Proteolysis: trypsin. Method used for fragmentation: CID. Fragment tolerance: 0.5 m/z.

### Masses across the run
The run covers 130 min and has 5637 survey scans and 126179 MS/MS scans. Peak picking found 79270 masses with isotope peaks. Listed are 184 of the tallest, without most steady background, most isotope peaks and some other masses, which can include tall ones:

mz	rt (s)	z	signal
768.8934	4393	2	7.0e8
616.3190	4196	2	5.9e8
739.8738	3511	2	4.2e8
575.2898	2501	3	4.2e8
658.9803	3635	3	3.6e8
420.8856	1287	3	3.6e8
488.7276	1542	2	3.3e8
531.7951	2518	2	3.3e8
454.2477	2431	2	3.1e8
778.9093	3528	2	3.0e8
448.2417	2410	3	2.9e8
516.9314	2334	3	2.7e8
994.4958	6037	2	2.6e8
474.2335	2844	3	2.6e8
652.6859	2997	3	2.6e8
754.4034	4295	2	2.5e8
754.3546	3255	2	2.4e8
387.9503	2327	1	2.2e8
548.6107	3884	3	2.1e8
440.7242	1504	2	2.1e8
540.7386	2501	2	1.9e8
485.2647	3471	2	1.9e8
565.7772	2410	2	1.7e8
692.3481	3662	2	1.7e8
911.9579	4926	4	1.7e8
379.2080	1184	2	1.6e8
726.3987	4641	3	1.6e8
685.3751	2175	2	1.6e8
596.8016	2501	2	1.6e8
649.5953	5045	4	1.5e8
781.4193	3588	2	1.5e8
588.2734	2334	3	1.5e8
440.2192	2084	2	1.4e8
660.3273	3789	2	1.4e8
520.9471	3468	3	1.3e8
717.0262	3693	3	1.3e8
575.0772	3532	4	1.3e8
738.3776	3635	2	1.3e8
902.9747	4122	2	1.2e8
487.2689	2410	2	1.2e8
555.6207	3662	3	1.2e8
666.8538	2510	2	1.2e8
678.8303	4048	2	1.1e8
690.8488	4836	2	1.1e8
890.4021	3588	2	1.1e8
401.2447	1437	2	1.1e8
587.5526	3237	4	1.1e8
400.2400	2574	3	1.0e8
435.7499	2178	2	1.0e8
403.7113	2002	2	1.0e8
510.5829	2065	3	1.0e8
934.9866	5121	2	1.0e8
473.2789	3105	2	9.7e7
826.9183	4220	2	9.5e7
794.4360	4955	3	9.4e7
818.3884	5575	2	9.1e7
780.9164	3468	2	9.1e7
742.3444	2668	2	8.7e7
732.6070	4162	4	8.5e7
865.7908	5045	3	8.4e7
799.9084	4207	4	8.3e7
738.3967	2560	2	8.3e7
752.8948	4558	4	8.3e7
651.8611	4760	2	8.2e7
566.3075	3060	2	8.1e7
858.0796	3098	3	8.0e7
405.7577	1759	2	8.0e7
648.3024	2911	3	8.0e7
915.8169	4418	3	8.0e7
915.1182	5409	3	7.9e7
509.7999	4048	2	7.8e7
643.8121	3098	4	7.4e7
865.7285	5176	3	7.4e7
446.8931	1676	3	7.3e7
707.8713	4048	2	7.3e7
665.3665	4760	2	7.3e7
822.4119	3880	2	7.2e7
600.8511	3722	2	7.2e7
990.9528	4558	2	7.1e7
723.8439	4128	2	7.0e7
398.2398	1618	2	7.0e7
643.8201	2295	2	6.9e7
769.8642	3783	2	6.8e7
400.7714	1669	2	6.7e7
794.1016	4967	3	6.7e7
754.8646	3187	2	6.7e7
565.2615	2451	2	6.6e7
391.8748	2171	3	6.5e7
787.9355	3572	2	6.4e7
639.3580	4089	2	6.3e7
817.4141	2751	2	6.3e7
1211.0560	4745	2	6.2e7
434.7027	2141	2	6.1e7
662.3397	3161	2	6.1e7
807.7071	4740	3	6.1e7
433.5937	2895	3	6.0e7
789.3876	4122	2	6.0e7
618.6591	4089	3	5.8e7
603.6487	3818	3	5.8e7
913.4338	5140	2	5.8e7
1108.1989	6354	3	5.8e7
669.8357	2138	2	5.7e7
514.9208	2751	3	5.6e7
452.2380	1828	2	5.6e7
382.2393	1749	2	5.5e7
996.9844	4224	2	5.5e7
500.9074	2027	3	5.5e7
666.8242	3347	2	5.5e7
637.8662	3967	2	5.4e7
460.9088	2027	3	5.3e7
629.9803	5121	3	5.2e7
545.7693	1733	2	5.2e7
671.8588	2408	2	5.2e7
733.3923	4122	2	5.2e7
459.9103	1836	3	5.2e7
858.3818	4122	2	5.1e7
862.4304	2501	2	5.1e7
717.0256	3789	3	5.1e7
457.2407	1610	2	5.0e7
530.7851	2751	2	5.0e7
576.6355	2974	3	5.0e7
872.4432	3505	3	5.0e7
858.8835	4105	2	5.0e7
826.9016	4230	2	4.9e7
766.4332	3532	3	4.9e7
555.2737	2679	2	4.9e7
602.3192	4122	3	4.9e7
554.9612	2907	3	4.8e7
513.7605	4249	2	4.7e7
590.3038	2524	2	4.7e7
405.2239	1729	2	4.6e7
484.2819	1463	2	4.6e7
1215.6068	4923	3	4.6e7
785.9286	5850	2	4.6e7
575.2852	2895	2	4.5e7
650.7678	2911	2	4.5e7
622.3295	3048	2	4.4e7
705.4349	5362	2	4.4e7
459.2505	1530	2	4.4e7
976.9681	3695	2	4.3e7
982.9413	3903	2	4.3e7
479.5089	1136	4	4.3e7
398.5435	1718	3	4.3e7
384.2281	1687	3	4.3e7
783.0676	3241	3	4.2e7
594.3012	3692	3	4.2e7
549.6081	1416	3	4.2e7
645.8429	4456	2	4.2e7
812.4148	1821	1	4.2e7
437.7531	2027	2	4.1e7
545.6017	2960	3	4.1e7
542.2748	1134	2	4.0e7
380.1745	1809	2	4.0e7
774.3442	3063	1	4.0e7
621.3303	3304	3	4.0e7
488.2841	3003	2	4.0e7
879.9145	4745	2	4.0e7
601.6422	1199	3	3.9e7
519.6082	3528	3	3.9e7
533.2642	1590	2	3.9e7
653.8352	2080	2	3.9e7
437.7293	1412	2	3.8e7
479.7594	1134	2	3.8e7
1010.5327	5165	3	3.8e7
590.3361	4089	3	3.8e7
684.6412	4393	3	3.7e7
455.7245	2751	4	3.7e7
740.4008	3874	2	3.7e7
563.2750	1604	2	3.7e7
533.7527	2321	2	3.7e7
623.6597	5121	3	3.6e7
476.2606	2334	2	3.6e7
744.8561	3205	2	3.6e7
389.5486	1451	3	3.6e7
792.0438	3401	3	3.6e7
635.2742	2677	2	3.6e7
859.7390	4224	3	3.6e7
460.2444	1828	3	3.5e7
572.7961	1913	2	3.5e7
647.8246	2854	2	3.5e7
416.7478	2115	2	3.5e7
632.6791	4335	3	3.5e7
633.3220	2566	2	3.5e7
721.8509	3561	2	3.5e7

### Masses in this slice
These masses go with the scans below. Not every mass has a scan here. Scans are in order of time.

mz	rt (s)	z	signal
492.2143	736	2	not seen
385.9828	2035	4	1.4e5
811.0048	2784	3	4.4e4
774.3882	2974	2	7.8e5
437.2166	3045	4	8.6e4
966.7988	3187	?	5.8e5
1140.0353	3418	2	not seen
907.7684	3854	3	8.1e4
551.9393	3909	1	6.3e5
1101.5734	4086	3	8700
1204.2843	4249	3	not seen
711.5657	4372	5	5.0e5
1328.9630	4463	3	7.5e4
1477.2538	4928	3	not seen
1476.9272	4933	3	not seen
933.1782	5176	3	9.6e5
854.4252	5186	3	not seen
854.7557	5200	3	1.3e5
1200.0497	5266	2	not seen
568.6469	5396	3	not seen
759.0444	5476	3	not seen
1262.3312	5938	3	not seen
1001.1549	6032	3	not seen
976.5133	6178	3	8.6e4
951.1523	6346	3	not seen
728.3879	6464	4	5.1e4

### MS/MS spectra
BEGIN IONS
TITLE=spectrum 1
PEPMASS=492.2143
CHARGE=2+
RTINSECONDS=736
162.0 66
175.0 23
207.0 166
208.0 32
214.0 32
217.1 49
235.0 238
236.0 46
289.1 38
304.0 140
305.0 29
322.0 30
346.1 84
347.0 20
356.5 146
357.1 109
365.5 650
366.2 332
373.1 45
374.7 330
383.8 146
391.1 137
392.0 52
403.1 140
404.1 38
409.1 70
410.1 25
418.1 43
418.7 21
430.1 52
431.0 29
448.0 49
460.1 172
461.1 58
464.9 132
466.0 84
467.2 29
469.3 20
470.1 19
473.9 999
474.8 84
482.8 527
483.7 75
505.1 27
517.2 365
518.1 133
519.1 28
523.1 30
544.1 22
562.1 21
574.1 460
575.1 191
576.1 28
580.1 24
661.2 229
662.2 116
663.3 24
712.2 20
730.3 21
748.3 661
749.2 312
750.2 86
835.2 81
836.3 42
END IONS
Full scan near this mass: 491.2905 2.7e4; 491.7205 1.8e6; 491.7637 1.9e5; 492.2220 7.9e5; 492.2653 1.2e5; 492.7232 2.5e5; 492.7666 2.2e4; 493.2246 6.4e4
ID: FSSSGGGGGGGR with an M+1 precursor
Confidence: probable
Other contenders: none in contention
What each peak is: y(1) (175.0); a(2) (207.0); y(2)-18 (214.0); b(2)-18 (217.1); b(2) (235.0); y(3) (289.1); b(3)-18 (304.0); b(3) (322.0); y(4) (346.1); y(10)(2+) (374.7); b(4)-18 (391.1); y(5) (403.1); y(5) 13C (404.1); b(4) (409.1); b(4) 13C (410.1); y(11)(2+) (418.1); b(5)-18 (448.0); y(6) (460.1); y(6) 13C (461.1); prec-18(2+) (482.8); b(6)-18 (505.1); y(7) (517.2); y(7) 13C (518.1); b(6) (523.1); b(7)-18 (562.1); y(8) (574.1); y(8) 13C (575.1); b(7) (580.1); y(9) (661.2); y(9) 13C (662.2); y(10)-18 (730.3); y(10) (748.3); y(10) 13C (749.2); y(11) (835.2); y(11) 13C (836.3)

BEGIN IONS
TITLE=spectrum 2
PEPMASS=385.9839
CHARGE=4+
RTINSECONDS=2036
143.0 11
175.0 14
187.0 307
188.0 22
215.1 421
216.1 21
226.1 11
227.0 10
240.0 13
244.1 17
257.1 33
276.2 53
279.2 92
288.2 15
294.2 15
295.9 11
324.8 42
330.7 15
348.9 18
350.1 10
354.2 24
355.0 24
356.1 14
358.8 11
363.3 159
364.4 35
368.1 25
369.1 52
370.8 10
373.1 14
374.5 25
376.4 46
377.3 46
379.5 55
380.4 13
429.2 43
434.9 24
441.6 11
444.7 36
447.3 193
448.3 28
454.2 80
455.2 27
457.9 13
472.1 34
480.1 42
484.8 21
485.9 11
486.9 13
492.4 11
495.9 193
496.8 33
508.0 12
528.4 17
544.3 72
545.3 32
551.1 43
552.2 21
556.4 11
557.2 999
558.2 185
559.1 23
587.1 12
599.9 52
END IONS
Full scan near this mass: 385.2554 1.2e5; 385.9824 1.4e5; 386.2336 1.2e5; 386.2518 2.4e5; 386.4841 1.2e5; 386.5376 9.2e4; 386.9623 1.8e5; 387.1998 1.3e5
ID: KPEVPPPKVPEVPK
Confidence: confident
Other contenders: none in contention
What each peak is: b(3) (355.0); y(10)(3+) (363.3); y(8)(2+) (447.3); y(4) (472.1); y(9)(2+) (495.9); y(10)(2+) (544.3)

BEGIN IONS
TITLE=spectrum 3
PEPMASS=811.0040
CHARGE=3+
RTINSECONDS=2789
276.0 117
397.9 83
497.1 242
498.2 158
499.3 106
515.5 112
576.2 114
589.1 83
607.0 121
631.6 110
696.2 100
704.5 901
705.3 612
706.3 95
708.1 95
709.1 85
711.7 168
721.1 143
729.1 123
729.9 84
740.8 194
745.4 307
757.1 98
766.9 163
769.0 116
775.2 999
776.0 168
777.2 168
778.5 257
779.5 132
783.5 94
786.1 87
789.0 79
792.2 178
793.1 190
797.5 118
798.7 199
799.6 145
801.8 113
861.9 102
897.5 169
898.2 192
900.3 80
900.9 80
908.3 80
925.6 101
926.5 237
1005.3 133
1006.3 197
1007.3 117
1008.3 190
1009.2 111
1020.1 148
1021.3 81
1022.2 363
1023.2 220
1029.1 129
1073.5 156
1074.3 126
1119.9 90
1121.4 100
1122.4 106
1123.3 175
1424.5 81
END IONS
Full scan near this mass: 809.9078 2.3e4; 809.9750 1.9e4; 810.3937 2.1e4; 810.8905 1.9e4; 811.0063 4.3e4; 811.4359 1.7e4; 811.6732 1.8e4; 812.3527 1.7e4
ID: GSFQC[Carbamidomethyl]GPC[Carbamidomethyl]QPGFVGDQTSGC[Carbamidomethyl]QR with an M+1 precursor
Confidence: probable
Other contenders: none in contention
What each peak is: b(11)(2+) or y(5)-18 (589.1); y(13)(2+) (704.5); b(13)(2+) (711.7); b(14)(2+) (740.8); y(14)(2+) (769.0); b(15)-18(2+) (789.0); b(16)(2+) (861.9); y(16)(2+) (897.5); b(9)-17 (1005.3); y(18)(2+) (1006.3); y(9) (1008.3); y(9) 13C (1009.2); b(9) (1022.2); b(9) 13C (1023.2)

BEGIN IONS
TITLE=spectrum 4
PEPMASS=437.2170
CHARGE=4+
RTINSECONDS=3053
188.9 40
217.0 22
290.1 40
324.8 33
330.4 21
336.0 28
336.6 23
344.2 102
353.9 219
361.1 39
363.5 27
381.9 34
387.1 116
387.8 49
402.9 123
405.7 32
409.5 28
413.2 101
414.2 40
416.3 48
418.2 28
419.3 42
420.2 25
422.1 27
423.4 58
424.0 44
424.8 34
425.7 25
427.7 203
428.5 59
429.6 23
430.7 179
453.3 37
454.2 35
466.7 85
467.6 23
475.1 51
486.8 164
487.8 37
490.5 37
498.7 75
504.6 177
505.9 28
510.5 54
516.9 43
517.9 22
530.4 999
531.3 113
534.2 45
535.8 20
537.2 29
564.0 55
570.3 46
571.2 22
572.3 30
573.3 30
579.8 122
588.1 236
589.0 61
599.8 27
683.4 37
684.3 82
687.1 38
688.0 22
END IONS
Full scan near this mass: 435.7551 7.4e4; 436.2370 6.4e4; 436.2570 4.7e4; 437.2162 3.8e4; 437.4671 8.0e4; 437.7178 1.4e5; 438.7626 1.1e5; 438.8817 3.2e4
ID: SEEEIVSFVEEHRR
Confidence: confident
Other contenders: none in contention
What each peak is: b(2) (217.0); b(6)(2+) (344.2); y(8)(3+) (353.9); y(9)(3+) (387.1); y(6)(2+) (413.2); b(4) (475.1); y(7)(2+) (486.8); y(8)(2+) (530.4); y(9)(2+) (579.8); b(5) (588.1); b(5) 13C (589.0)

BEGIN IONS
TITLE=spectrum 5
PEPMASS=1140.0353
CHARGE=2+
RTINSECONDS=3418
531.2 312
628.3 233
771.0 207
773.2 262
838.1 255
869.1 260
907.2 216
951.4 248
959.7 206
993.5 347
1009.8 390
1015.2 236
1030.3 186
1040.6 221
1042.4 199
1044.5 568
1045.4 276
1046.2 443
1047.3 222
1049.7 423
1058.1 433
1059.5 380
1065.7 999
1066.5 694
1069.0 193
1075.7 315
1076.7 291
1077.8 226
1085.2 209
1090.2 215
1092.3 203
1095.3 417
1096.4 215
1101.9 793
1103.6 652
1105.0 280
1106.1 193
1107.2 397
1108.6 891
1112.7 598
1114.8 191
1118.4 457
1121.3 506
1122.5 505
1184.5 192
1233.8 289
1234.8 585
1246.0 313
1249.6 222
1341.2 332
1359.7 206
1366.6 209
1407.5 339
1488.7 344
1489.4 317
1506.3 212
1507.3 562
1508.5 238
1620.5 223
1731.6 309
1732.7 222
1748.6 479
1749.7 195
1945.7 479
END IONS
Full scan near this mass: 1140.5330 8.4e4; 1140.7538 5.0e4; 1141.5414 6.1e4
ID: IPSTVDSNYQQSSVNQPVNAM
Confidence: likely
Other contenders: none in contention
What each peak is: y(5) (531.2); y(7) (773.2); y(10) (1046.2); y(10) 13C (1047.3); b(13) (1407.5); b(14) (1506.3); b(15) (1620.5); b(16) (1748.6); b(16) 13C (1749.7)

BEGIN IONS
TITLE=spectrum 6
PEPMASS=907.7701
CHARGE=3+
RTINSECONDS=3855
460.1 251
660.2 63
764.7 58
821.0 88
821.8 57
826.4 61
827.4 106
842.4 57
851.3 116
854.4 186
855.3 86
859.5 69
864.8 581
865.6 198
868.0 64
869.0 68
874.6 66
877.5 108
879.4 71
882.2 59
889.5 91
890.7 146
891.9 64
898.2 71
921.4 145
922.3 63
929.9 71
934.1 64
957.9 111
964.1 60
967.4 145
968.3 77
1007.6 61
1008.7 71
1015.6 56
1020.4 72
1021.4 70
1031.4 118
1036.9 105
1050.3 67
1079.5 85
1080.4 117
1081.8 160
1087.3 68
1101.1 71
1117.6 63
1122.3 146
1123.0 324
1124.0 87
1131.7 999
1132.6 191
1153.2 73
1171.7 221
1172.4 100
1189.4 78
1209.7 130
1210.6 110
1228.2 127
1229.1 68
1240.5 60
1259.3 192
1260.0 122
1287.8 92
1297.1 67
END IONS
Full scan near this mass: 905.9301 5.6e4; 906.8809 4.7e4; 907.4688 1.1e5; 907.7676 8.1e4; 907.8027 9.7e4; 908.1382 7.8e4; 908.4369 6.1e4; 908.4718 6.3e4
ID: TGPEIREPEEFGETEVGGFTVPDTK
Confidence: probable
Other contenders: none in contention
What each peak is: y(4) (460.1); y(6) (660.2); b(15)(2+) (851.3); y(9) or y(17)(2+) (921.4); b(18)(2+) (957.9); y(10) (1020.4); b(19)(2+) (1031.4); b(20)(2+) (1081.8); b(21)-18(2+) or b(21)-17(2+) (1123.0); b(21)(2+) (1131.7); b(24)(2+) (1287.8)

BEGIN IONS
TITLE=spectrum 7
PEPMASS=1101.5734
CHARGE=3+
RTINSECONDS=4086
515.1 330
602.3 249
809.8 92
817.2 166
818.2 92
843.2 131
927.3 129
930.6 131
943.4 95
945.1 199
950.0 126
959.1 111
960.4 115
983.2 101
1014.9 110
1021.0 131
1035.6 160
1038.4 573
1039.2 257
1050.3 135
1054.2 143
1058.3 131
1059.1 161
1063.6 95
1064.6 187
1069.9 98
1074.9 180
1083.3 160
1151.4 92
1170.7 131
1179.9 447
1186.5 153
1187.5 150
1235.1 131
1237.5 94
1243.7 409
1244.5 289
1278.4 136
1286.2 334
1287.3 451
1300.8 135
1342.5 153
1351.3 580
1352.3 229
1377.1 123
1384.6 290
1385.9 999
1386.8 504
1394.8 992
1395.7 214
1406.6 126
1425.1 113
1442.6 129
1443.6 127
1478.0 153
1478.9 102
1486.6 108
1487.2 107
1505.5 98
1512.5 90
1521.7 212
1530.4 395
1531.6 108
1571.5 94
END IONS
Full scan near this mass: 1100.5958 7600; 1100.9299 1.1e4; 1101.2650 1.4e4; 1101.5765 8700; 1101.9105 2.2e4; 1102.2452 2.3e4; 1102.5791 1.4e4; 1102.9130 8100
ID: LDSTQLQQLHNQVLLEQQQLQNTSPSSPK
Confidence: confident
Other contenders: none in contention
What each peak is: y(5) (515.1); y(6) (602.3); b(14)(2+) (809.8); y(8) (817.2); y(8) 13C (818.2); y(15)(2+) (843.2); y(9)-18 (927.3); y(9) (945.1); y(10) (1058.3); b(18)(2+) (1059.1); y(19)(2+) (1069.9); b(20)-18(2+) (1170.7); b(20)(2+) (1179.9); y(11) (1186.5); b(21)(2+) (1243.7); b(11) (1278.4); b(22)(2+) (1300.8); b(23)(2+) (1351.3); b(24)(2+) (1394.8); b(12) (1406.6); y(13) (1442.6); b(26)(2+) (1486.6); b(13) (1505.5); b(27)(2+) (1530.4); y(14) (1571.5)

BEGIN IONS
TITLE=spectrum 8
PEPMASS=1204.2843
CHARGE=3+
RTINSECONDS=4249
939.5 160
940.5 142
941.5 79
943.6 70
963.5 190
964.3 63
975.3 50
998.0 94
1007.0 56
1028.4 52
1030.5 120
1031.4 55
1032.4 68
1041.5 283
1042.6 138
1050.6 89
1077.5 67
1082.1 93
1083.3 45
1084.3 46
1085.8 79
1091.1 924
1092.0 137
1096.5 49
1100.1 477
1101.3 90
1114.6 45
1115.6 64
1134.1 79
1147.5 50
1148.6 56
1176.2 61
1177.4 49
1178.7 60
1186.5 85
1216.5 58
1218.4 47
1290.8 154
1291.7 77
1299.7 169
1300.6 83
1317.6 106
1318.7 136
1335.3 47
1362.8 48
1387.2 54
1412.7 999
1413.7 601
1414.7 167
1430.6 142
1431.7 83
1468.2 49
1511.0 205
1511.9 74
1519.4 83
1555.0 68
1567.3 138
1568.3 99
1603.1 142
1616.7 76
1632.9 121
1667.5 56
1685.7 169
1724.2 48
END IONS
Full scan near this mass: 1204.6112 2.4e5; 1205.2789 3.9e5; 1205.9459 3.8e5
ID: LGVHALSC[Carbamidomethyl]HGWVLGEHGDSSVPVWSGVNVAGVSLK
Confidence: confident
Other contenders: none in contention
What each peak is: y(10) (943.6); b(18)(2+) (963.5); b(9) (975.3); y(20)(2+) or b(19)-18(2+) (998.0); b(19)(2+) (1007.0); y(11) (1030.5); y(11) 13C (1031.4); b(10) (1032.4); b(20)-18(2+) (1041.5); b(20)(2+) (1050.6); y(22)-18(2+) (1082.1); y(22)(2+) (1091.1); b(21)(2+) (1100.1); b(22)(2+) (1148.6); b(11) (1218.4); b(12) (1317.6); y(26)(2+) (1318.7); y(27)(2+) (1387.2); y(14) (1412.7); y(14) 13C (1413.7); b(13) (1430.6); b(13) 13C (1431.7); b(29)(2+) (1519.4); y(30)(2+) (1567.3); y(31)(2+) (1603.1); b(15) (1616.7); b(32)(2+) (1632.9)

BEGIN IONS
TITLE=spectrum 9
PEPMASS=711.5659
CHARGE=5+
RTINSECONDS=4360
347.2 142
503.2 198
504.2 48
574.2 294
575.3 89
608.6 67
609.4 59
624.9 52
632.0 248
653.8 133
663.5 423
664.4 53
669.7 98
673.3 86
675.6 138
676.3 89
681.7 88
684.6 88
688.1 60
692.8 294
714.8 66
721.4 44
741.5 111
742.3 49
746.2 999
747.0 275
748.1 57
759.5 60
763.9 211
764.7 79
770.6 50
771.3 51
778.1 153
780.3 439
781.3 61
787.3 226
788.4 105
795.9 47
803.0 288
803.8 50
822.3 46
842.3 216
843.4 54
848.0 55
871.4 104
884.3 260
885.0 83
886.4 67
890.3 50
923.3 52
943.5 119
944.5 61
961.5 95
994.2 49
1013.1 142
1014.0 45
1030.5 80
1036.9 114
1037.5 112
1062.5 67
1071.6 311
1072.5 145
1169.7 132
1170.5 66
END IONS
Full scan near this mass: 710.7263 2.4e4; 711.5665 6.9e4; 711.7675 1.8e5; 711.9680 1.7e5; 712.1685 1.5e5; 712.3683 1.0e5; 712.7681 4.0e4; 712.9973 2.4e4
Relative to scan 8, the neutral mass is about 57.04 Da lighter. Recurring here: scan 8's y(10) and y(11). Moved by the same mass, divided by the ion's charge: scan 8's b(21)(2+) to 1071.6.
ID: LGVHALSCHGWVLGEHGDSSVPVWSGVNVAGVSLK
Confidence: confident
Other contenders: none in contention
What each peak is: y(3) (347.2); y(5) (503.2); y(5) 13C (504.2); y(6) (574.2); y(6) 13C (575.3); y(7) (673.3); b(20)(3+) (681.7); b(15)(2+) or b(23)(3+) (780.3); y(8) (787.3); y(8) 13C (788.4); b(24)(3+) (842.3); y(9) (886.4); y(10) (943.5); y(10) 13C (944.5); b(20)-18(2+) (1013.1); y(11) (1030.5); b(31)(3+) (1036.9); b(21)(2+) (1071.6); b(23)(2+) (1169.7)

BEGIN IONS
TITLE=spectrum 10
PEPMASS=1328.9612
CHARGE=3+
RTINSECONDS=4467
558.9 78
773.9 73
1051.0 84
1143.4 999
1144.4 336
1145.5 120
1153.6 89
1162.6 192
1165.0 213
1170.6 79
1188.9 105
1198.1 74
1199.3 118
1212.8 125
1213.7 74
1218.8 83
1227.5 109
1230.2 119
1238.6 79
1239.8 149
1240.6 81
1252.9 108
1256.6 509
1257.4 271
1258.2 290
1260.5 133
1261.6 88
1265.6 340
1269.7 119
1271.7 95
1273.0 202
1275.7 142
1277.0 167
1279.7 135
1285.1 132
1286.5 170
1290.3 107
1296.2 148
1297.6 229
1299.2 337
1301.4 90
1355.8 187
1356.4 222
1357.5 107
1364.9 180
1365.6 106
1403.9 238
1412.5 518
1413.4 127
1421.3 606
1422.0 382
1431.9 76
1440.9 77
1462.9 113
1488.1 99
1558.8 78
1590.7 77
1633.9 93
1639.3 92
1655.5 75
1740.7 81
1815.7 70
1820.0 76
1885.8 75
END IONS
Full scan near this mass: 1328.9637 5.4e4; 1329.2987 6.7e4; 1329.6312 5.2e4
ID: LHNTPVQDEYDFVGSLNQEAASQAILPEEPGSESSPK with an M+1 precursor
Confidence: possible
Other contenders: none in contention
What each peak is: y(11) (1143.4); y(11) 13C (1144.4); b(21)(2+) (1165.0); y(12)-18 (1238.6); y(12) (1256.6); y(12) 13C (1257.4); b(23)(2+) (1273.0); b(24)-18(2+) (1299.2); b(25)-18(2+) (1355.8); b(25)(2+) (1364.9); b(26)-18(2+) (1412.5); b(26)(2+) (1421.3); y(14) (1440.9); b(13) (1558.8); b(16) (1815.7)

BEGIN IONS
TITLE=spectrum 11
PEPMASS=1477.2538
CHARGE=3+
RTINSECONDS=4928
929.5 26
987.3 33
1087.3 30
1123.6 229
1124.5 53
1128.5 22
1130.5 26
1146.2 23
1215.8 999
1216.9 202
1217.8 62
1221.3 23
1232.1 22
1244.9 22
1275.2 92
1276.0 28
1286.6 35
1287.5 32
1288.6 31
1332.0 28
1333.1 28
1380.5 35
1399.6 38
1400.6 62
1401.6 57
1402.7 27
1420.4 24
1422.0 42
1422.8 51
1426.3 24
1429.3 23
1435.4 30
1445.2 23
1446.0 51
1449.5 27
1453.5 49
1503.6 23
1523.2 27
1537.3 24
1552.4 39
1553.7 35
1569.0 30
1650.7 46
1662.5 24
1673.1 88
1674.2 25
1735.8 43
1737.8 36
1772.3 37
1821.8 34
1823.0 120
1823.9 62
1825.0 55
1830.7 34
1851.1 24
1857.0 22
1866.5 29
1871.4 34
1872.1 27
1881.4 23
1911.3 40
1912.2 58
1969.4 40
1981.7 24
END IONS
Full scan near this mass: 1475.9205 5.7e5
ID: LYSEDYDEDYEDDLDSGNWMDSYDSTSN[Deamidated]DVHMYLPTK with an M+1 precursor
Confidence: unlikely
Other contenders: LYSEDYDEDYEDDLDSGN[Deamidated]WMDSYDSTSNDVHMYLPTK with an M+1 precursor, unlikely; LYSEDYDEDYEDDLDSGN[Deamidated]WMDSYDSTSN[Deamidated]DVHMYLPTK, unlikely
The extra dalton could be deamidation or an isotope peak.
What each peak is (best match): b(9) (1130.5); y(19)(2+) (1146.2); y(22)(2+) (1275.2); y(30)(2+) (1772.3); y(32)(2+) (1911.3)

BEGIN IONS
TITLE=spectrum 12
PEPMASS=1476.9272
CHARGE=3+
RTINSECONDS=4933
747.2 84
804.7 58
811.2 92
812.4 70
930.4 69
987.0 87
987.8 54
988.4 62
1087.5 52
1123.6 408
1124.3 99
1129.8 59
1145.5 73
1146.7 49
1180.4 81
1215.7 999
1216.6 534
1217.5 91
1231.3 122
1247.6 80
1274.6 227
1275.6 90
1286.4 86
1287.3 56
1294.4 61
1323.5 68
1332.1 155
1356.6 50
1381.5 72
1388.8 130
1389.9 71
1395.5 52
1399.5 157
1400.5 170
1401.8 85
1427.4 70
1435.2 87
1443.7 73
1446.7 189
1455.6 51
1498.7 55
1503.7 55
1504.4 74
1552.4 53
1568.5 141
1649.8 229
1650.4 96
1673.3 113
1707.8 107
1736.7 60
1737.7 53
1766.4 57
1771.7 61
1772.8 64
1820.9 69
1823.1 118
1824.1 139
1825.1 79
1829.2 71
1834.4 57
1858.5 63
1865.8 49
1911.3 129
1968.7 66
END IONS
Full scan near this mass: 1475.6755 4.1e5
ID: LYSEDYDEDYEDDLDSGNWMDSYDSTSNDVHMYLPTK with an M+1 precursor
Confidence: likely
Other contenders: none in contention
What each peak is: y(13)(2+) (747.2); y(17)(2+) (987.0); y(8) (988.4); y(19)(2+) (1145.5); y(21)(2+) (1231.3); y(22)(2+) (1274.6); b(21)(2+) (1286.4); y(23)(2+) (1332.1); y(24)(2+) (1388.8); y(27)(2+) (1568.5); y(28)(2+) (1649.8); y(30)(2+) (1771.7); y(31)(2+) (1829.2)

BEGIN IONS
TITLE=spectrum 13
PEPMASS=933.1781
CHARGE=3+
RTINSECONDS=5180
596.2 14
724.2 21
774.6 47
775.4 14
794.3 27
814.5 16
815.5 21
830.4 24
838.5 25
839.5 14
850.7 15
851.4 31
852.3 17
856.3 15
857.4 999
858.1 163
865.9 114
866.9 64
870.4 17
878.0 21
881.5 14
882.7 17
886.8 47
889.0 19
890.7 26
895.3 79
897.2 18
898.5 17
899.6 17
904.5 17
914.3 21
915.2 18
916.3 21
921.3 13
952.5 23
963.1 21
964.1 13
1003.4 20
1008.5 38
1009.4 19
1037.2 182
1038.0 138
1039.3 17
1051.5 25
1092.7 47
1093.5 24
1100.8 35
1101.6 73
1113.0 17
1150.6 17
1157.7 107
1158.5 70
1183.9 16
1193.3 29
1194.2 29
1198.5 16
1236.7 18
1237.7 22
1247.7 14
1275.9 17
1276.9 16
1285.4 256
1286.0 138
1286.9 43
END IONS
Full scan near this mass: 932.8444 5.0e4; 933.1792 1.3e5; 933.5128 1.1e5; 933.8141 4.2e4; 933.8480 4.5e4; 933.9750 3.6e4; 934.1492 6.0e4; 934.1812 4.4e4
ID: LNPSALQPVLTDPTLHEVYLISTFK with an M+1 precursor
Confidence: probable
Other contenders: none in contention
What each peak is: y(13)(2+) (774.6); y(23)(3+) (857.4); y(8)-18 (952.5); y(18)(2+) (1037.2); y(20)(2+) (1157.7); y(23)(2+) (1285.4)

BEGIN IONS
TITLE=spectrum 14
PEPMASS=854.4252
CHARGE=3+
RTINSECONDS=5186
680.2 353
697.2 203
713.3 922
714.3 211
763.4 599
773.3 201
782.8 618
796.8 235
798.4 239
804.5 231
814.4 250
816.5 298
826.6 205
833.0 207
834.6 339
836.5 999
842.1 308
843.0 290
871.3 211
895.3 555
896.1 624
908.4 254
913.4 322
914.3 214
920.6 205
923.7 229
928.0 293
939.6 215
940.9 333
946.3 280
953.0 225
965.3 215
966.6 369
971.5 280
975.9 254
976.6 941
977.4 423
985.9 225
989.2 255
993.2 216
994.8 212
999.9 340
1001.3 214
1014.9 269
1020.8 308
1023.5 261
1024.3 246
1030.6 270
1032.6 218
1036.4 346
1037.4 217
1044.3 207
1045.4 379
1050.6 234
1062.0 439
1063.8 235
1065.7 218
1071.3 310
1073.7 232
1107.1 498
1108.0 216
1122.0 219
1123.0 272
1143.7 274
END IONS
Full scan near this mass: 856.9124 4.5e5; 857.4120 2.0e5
ID: YLYSASIDLNDGNVQDIFALSSR
Confidence: probable
Other contenders: none in contention
What each peak is: y(6) (680.2); b(14)(2+) (763.4); b(7) (798.4); y(8) (908.4); b(8) (913.4); b(8) 13C (914.3); b(18)(2+) (1014.9); y(9) (1036.4); y(9) 13C (1037.4); b(19)(2+) (1050.6); y(20)(2+) (1062.0); b(20)(2+) (1107.1)

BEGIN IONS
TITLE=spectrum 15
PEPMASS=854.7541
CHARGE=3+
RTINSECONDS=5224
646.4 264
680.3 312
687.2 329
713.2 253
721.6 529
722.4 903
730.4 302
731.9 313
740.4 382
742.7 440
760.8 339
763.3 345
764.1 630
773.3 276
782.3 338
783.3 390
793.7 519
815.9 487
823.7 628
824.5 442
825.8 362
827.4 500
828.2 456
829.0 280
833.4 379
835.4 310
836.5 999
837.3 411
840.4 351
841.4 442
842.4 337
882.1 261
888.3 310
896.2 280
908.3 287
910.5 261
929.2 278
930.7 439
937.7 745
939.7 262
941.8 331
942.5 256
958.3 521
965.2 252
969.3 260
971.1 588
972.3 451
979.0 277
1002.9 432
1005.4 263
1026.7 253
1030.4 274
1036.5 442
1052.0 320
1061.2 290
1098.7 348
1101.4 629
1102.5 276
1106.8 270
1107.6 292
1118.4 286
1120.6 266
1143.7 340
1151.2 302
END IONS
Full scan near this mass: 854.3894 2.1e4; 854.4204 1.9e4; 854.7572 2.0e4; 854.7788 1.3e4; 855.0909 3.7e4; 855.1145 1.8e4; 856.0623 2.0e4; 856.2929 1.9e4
ID: YLYSASIDLNDGNVQDIFALSSR with an M+1 precursor
Confidence: possible
Other contenders: YLYSASIDLN[Deamidated]DGNVQDIFALSSR, unlikely; YLYSASIDLNDGN[Deamidated]VQDIFALSSR, unlikely
What each peak is (best match): y(6) (680.3); b(15)(2+) (827.4); y(8) (908.3); b(17)(2+) (941.8); b(9) (1026.7); y(9) (1036.5)

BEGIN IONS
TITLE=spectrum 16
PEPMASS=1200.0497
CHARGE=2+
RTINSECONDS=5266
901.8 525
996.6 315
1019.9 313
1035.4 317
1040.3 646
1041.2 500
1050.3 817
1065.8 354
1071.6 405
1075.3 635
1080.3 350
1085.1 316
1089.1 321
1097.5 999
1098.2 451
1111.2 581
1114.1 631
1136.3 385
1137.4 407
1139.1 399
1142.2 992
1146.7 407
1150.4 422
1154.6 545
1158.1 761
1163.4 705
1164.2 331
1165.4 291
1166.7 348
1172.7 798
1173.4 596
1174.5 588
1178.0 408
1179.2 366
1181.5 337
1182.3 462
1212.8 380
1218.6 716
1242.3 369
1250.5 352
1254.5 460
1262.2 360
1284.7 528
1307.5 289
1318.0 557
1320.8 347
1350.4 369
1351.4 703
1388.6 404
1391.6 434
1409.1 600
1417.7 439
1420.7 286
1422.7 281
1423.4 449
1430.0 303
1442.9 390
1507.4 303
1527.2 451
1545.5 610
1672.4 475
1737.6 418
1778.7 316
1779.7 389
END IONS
ID: NGFPYFSYDLGSGDTSTMIPTK with an M+1 precursor
Confidence: likely
Other contenders: none in contention
What each peak is: y(20)(2+) (1114.1); y(11) (1137.4); y(13) (1307.5); y(14) (1422.7)

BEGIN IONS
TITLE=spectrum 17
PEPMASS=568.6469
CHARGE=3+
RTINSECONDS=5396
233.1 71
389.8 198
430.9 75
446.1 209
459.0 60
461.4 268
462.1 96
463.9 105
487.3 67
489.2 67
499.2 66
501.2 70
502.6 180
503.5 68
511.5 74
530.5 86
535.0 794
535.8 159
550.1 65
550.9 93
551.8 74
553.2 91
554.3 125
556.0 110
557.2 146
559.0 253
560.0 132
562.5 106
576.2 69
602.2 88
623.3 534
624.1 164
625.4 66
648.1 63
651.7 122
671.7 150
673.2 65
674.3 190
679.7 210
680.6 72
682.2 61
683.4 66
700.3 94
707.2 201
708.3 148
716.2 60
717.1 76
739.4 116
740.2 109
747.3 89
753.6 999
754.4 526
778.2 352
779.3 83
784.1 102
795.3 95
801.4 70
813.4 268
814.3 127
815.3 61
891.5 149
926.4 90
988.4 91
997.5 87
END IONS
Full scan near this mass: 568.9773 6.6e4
ID: TPFILGALIAMYEHK
Confidence: confident
Other contenders: none in contention
What each peak is: y(6)(2+) (389.8); y(7)(2+) (446.1); b(4) (459.0); b(9)(2+) (463.9); b(10)(2+) (499.2); y(8)(2+) or y(13)(3+) (502.6); y(14)(3+) (535.0); b(5)-18 (554.3); y(4) (576.2); y(11)(2+) (623.3); y(12)(2+) (679.7); b(7)-18 (682.2); b(7) (700.3); y(5) (707.2); y(13)(2+) (753.6); y(6) (778.2); b(8)-18 (795.3); b(8) (813.4); b(8) 13C (814.3); y(7) (891.5); b(9) (926.4); b(10) (997.5)

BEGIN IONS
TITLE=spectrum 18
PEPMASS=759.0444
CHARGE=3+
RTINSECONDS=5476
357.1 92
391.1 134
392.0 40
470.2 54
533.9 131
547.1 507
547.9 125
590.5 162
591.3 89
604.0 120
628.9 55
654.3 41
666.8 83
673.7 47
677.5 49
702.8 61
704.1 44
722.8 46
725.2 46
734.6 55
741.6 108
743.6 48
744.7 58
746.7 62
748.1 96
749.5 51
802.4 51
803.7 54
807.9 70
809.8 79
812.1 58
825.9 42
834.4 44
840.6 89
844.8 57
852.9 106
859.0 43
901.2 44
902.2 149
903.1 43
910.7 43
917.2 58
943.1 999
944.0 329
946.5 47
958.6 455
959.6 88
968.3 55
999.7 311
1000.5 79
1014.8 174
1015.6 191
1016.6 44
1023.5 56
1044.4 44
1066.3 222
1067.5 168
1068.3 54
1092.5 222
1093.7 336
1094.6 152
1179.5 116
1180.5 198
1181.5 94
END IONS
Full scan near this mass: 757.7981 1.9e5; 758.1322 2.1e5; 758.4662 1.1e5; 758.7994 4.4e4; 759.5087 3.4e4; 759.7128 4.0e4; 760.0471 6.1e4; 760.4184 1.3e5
ID: VIQAC[Carbamidomethyl]GNPKVN[Deamidated]PHGSGPEEKR
Confidence: possible
Other contenders: VIQAC[Carbamidomethyl]GN[Deamidated]PKVNPHGSGPEEKR, unlikely; TILYSVANTLVNC[Carbamidomethyl]TNSYDVK, unlikely
What each peak is (best match): y(10)(2+) (547.1); y(12)(2+) (654.3); y(7) (802.4); b(8) (840.6); y(16)(2+) (852.9); y(10) (1093.7); y(10) 13C (1094.6)

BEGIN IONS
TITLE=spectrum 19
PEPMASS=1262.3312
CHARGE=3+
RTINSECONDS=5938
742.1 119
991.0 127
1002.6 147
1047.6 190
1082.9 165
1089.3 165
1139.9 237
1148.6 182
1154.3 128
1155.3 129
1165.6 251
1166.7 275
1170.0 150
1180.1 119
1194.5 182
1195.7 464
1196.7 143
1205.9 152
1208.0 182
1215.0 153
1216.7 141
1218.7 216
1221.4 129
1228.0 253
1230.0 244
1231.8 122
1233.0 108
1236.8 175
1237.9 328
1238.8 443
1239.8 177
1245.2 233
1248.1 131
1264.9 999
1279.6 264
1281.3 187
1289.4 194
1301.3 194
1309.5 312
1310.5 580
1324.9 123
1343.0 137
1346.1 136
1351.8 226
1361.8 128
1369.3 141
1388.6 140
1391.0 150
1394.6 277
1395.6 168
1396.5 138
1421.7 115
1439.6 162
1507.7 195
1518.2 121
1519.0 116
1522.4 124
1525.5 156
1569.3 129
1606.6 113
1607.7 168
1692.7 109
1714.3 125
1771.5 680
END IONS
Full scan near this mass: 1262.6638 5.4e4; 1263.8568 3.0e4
ID: KPSPEELDKGIDPDSPLFQAILDNPVVQLGLTNPK
Confidence: probable
Other contenders: none in contention
What each peak is: b(19)(2+) (1047.6); b(20)(2+) or y(30)(3+) (1082.9); y(20)(2+) (1089.3); y(11)-17 (1148.6); y(11) (1165.6); b(11) (1194.5); b(22)(2+) (1195.7); y(23)(2+) (1238.8); y(12) (1279.6); b(12) (1309.5); b(24)(2+) (1310.5); b(13)-18 (1388.6); y(13) (1394.6); y(13) 13C (1395.6); y(14) (1507.7); b(28)(2+) (1522.4); b(30)(2+) (1607.7); b(32)(2+) (1714.3); b(33)(2+) (1771.5)

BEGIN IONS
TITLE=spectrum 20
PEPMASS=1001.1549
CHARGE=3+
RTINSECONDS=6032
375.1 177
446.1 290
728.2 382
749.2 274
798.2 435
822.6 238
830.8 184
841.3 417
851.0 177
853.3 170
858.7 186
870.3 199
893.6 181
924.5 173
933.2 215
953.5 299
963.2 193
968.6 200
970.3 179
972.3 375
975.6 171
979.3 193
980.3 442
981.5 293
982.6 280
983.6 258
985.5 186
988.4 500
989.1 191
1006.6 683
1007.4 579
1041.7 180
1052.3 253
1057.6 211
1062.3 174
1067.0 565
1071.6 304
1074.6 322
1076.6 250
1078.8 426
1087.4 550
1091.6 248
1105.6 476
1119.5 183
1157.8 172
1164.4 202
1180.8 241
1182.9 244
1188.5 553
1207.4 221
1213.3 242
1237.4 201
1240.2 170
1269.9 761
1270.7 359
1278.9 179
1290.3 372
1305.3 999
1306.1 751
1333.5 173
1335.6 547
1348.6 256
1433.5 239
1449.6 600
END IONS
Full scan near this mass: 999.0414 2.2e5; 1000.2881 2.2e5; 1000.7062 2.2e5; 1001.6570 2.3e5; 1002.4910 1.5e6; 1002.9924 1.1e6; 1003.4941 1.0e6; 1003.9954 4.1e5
ID: EEIDEMIKEAPGPINFTVFLTM[Oxidation]FGEK
Confidence: probable
Other contenders: none in contention
What each peak is: y(6) (728.2); y(14)(2+) (830.8); y(7) (841.3); y(15)(2+) (858.7); b(8)-18 or y(8)-18 (970.3); y(8) or b(8) (988.4); y(19)(2+) (1071.6); y(9) (1087.4); y(10) or b(10) (1188.5); y(11) (1335.6); y(12) (1449.6)

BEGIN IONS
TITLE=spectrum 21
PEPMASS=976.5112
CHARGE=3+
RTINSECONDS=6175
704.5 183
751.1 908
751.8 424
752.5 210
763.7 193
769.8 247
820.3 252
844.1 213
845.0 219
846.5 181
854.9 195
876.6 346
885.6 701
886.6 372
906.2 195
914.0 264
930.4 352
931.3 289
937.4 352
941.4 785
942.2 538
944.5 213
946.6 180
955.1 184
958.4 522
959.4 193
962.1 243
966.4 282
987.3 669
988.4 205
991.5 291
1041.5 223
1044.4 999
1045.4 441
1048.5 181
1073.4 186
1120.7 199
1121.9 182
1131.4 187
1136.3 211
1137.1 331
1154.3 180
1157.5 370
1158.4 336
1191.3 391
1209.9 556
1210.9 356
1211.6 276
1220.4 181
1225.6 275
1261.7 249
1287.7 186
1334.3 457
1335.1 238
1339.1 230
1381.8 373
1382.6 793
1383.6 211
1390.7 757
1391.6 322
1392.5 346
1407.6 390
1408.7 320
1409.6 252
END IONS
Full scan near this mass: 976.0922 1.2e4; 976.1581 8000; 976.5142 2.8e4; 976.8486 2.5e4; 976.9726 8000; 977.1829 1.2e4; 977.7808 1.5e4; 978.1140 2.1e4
ID: IQLINNMLDKVNEMIIGGGM[Oxidation]AFTFLK with an M+1 precursor
Confidence: likely
Other contenders: none in contention
What each peak is: b(13)(2+) (763.7); b(15)(2+) (885.6); y(8) (930.4); y(9) (987.3); y(9) 13C (988.4); y(10) (1044.4); y(10) 13C (1045.4); y(11) (1157.5); y(11) 13C (1158.4); b(22)(2+) (1209.9); b(24)(2+) (1334.3); b(25)(2+) (1390.7); y(25)(2+) (1407.6)

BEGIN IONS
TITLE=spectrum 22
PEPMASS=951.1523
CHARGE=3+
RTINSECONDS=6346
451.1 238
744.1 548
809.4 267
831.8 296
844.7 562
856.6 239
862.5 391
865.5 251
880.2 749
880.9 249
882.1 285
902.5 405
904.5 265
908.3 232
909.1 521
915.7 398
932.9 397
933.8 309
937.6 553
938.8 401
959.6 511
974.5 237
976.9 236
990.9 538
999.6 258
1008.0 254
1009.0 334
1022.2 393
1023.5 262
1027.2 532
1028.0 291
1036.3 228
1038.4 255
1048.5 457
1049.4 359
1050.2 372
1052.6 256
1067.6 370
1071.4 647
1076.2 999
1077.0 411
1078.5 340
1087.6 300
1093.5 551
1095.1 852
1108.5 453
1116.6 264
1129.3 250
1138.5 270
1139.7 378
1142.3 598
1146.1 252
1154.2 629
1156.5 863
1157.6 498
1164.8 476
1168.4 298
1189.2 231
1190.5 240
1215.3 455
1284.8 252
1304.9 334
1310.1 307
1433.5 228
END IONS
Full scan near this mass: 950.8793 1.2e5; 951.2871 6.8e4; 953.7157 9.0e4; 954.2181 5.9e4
ID: unidentified

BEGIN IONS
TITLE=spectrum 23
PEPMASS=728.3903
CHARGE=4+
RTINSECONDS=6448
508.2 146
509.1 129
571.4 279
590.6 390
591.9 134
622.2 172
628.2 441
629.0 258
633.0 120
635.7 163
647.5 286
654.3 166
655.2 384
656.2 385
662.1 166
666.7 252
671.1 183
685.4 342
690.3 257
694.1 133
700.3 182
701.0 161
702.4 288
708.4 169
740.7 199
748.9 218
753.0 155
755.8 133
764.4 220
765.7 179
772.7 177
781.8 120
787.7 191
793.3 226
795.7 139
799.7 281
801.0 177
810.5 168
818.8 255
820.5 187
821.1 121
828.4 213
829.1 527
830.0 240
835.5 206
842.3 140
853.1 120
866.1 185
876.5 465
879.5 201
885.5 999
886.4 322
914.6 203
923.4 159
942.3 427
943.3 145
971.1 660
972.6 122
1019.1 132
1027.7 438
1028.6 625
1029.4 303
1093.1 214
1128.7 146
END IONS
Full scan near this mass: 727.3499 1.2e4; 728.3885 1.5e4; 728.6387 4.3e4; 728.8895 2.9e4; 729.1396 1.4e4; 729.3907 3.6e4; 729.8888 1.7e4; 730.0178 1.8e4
ID: IQLINNMLDKVNEMIIGGGMAFTFLK
Confidence: probable
Other contenders: none in contention
What each peak is: y(4) (508.2); y(5) (655.2); b(14)(2+) (829.1); b(15)(2+) (885.5); b(8)-17 (923.4); b(16)(2+) (942.3); b(19)(2+) (1027.7); y(10) (1028.6); y(10) 13C (1029.4); b(20)(2+) (1093.1); b(21)(2+) (1128.7)

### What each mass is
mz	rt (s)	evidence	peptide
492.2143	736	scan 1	FSSSGGGGGGGR with an M+1 precursor
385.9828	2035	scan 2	KPEVPPPKVPEVPK
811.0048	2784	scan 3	GSFQC[Carbamidomethyl]GPC[Carbamidomethyl]QPGFVGDQTSGC[Carbamidomethyl]QR with an M+1 precursor
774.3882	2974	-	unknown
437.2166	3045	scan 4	SEEEIVSFVEEHRR
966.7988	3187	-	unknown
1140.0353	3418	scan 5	IPSTVDSNYQQSSVNQPVNAM (uncertain)
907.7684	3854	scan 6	TGPEIREPEEFGETEVGGFTVPDTK
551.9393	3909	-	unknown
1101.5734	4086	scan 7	LDSTQLQQLHNQVLLEQQQLQNTSPSSPK
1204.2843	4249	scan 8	LGVHALSC[Carbamidomethyl]HGWVLGEHGDSSVPVWSGVNVAGVSLK
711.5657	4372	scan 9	LGVHALSCHGWVLGEHGDSSVPVWSGVNVAGVSLK
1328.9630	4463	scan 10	LHNTPVQDEYDFVGSLNQEAASQAILPEEPGSESSPK with an M+1 precursor (uncertain)
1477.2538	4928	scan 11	LYSEDYDEDYEDDLDSGNWMDSYDSTSN[Deamidated]DVHMYLPTK with an M+1 precursor (uncertain)
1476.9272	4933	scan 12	LYSEDYDEDYEDDLDSGNWMDSYDSTSNDVHMYLPTK with an M+1 precursor (uncertain)
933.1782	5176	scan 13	LNPSALQPVLTDPTLHEVYLISTFK with an M+1 precursor
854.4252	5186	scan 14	YLYSASIDLNDGNVQDIFALSSR
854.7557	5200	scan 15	YLYSASIDLNDGNVQDIFALSSR with an M+1 precursor (uncertain)
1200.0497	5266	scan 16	NGFPYFSYDLGSGDTSTMIPTK with an M+1 precursor (uncertain)
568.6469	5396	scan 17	TPFILGALIAMYEHK
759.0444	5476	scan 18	VIQAC[Carbamidomethyl]GNPKVN[Deamidated]PHGSGPEEKR (only a guess)
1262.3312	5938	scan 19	KPSPEELDKGIDPDSPLFQAILDNPVVQLGLTNPK
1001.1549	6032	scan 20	EEIDEMIKEAPGPINFTVFLTM[Oxidation]FGEK
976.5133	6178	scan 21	IQLINNMLDKVNEMIIGGGM[Oxidation]AFTFLK with an M+1 precursor (uncertain)
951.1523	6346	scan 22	unknown
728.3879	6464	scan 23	IQLINNMLDKVNEMIIGGGMAFTFLK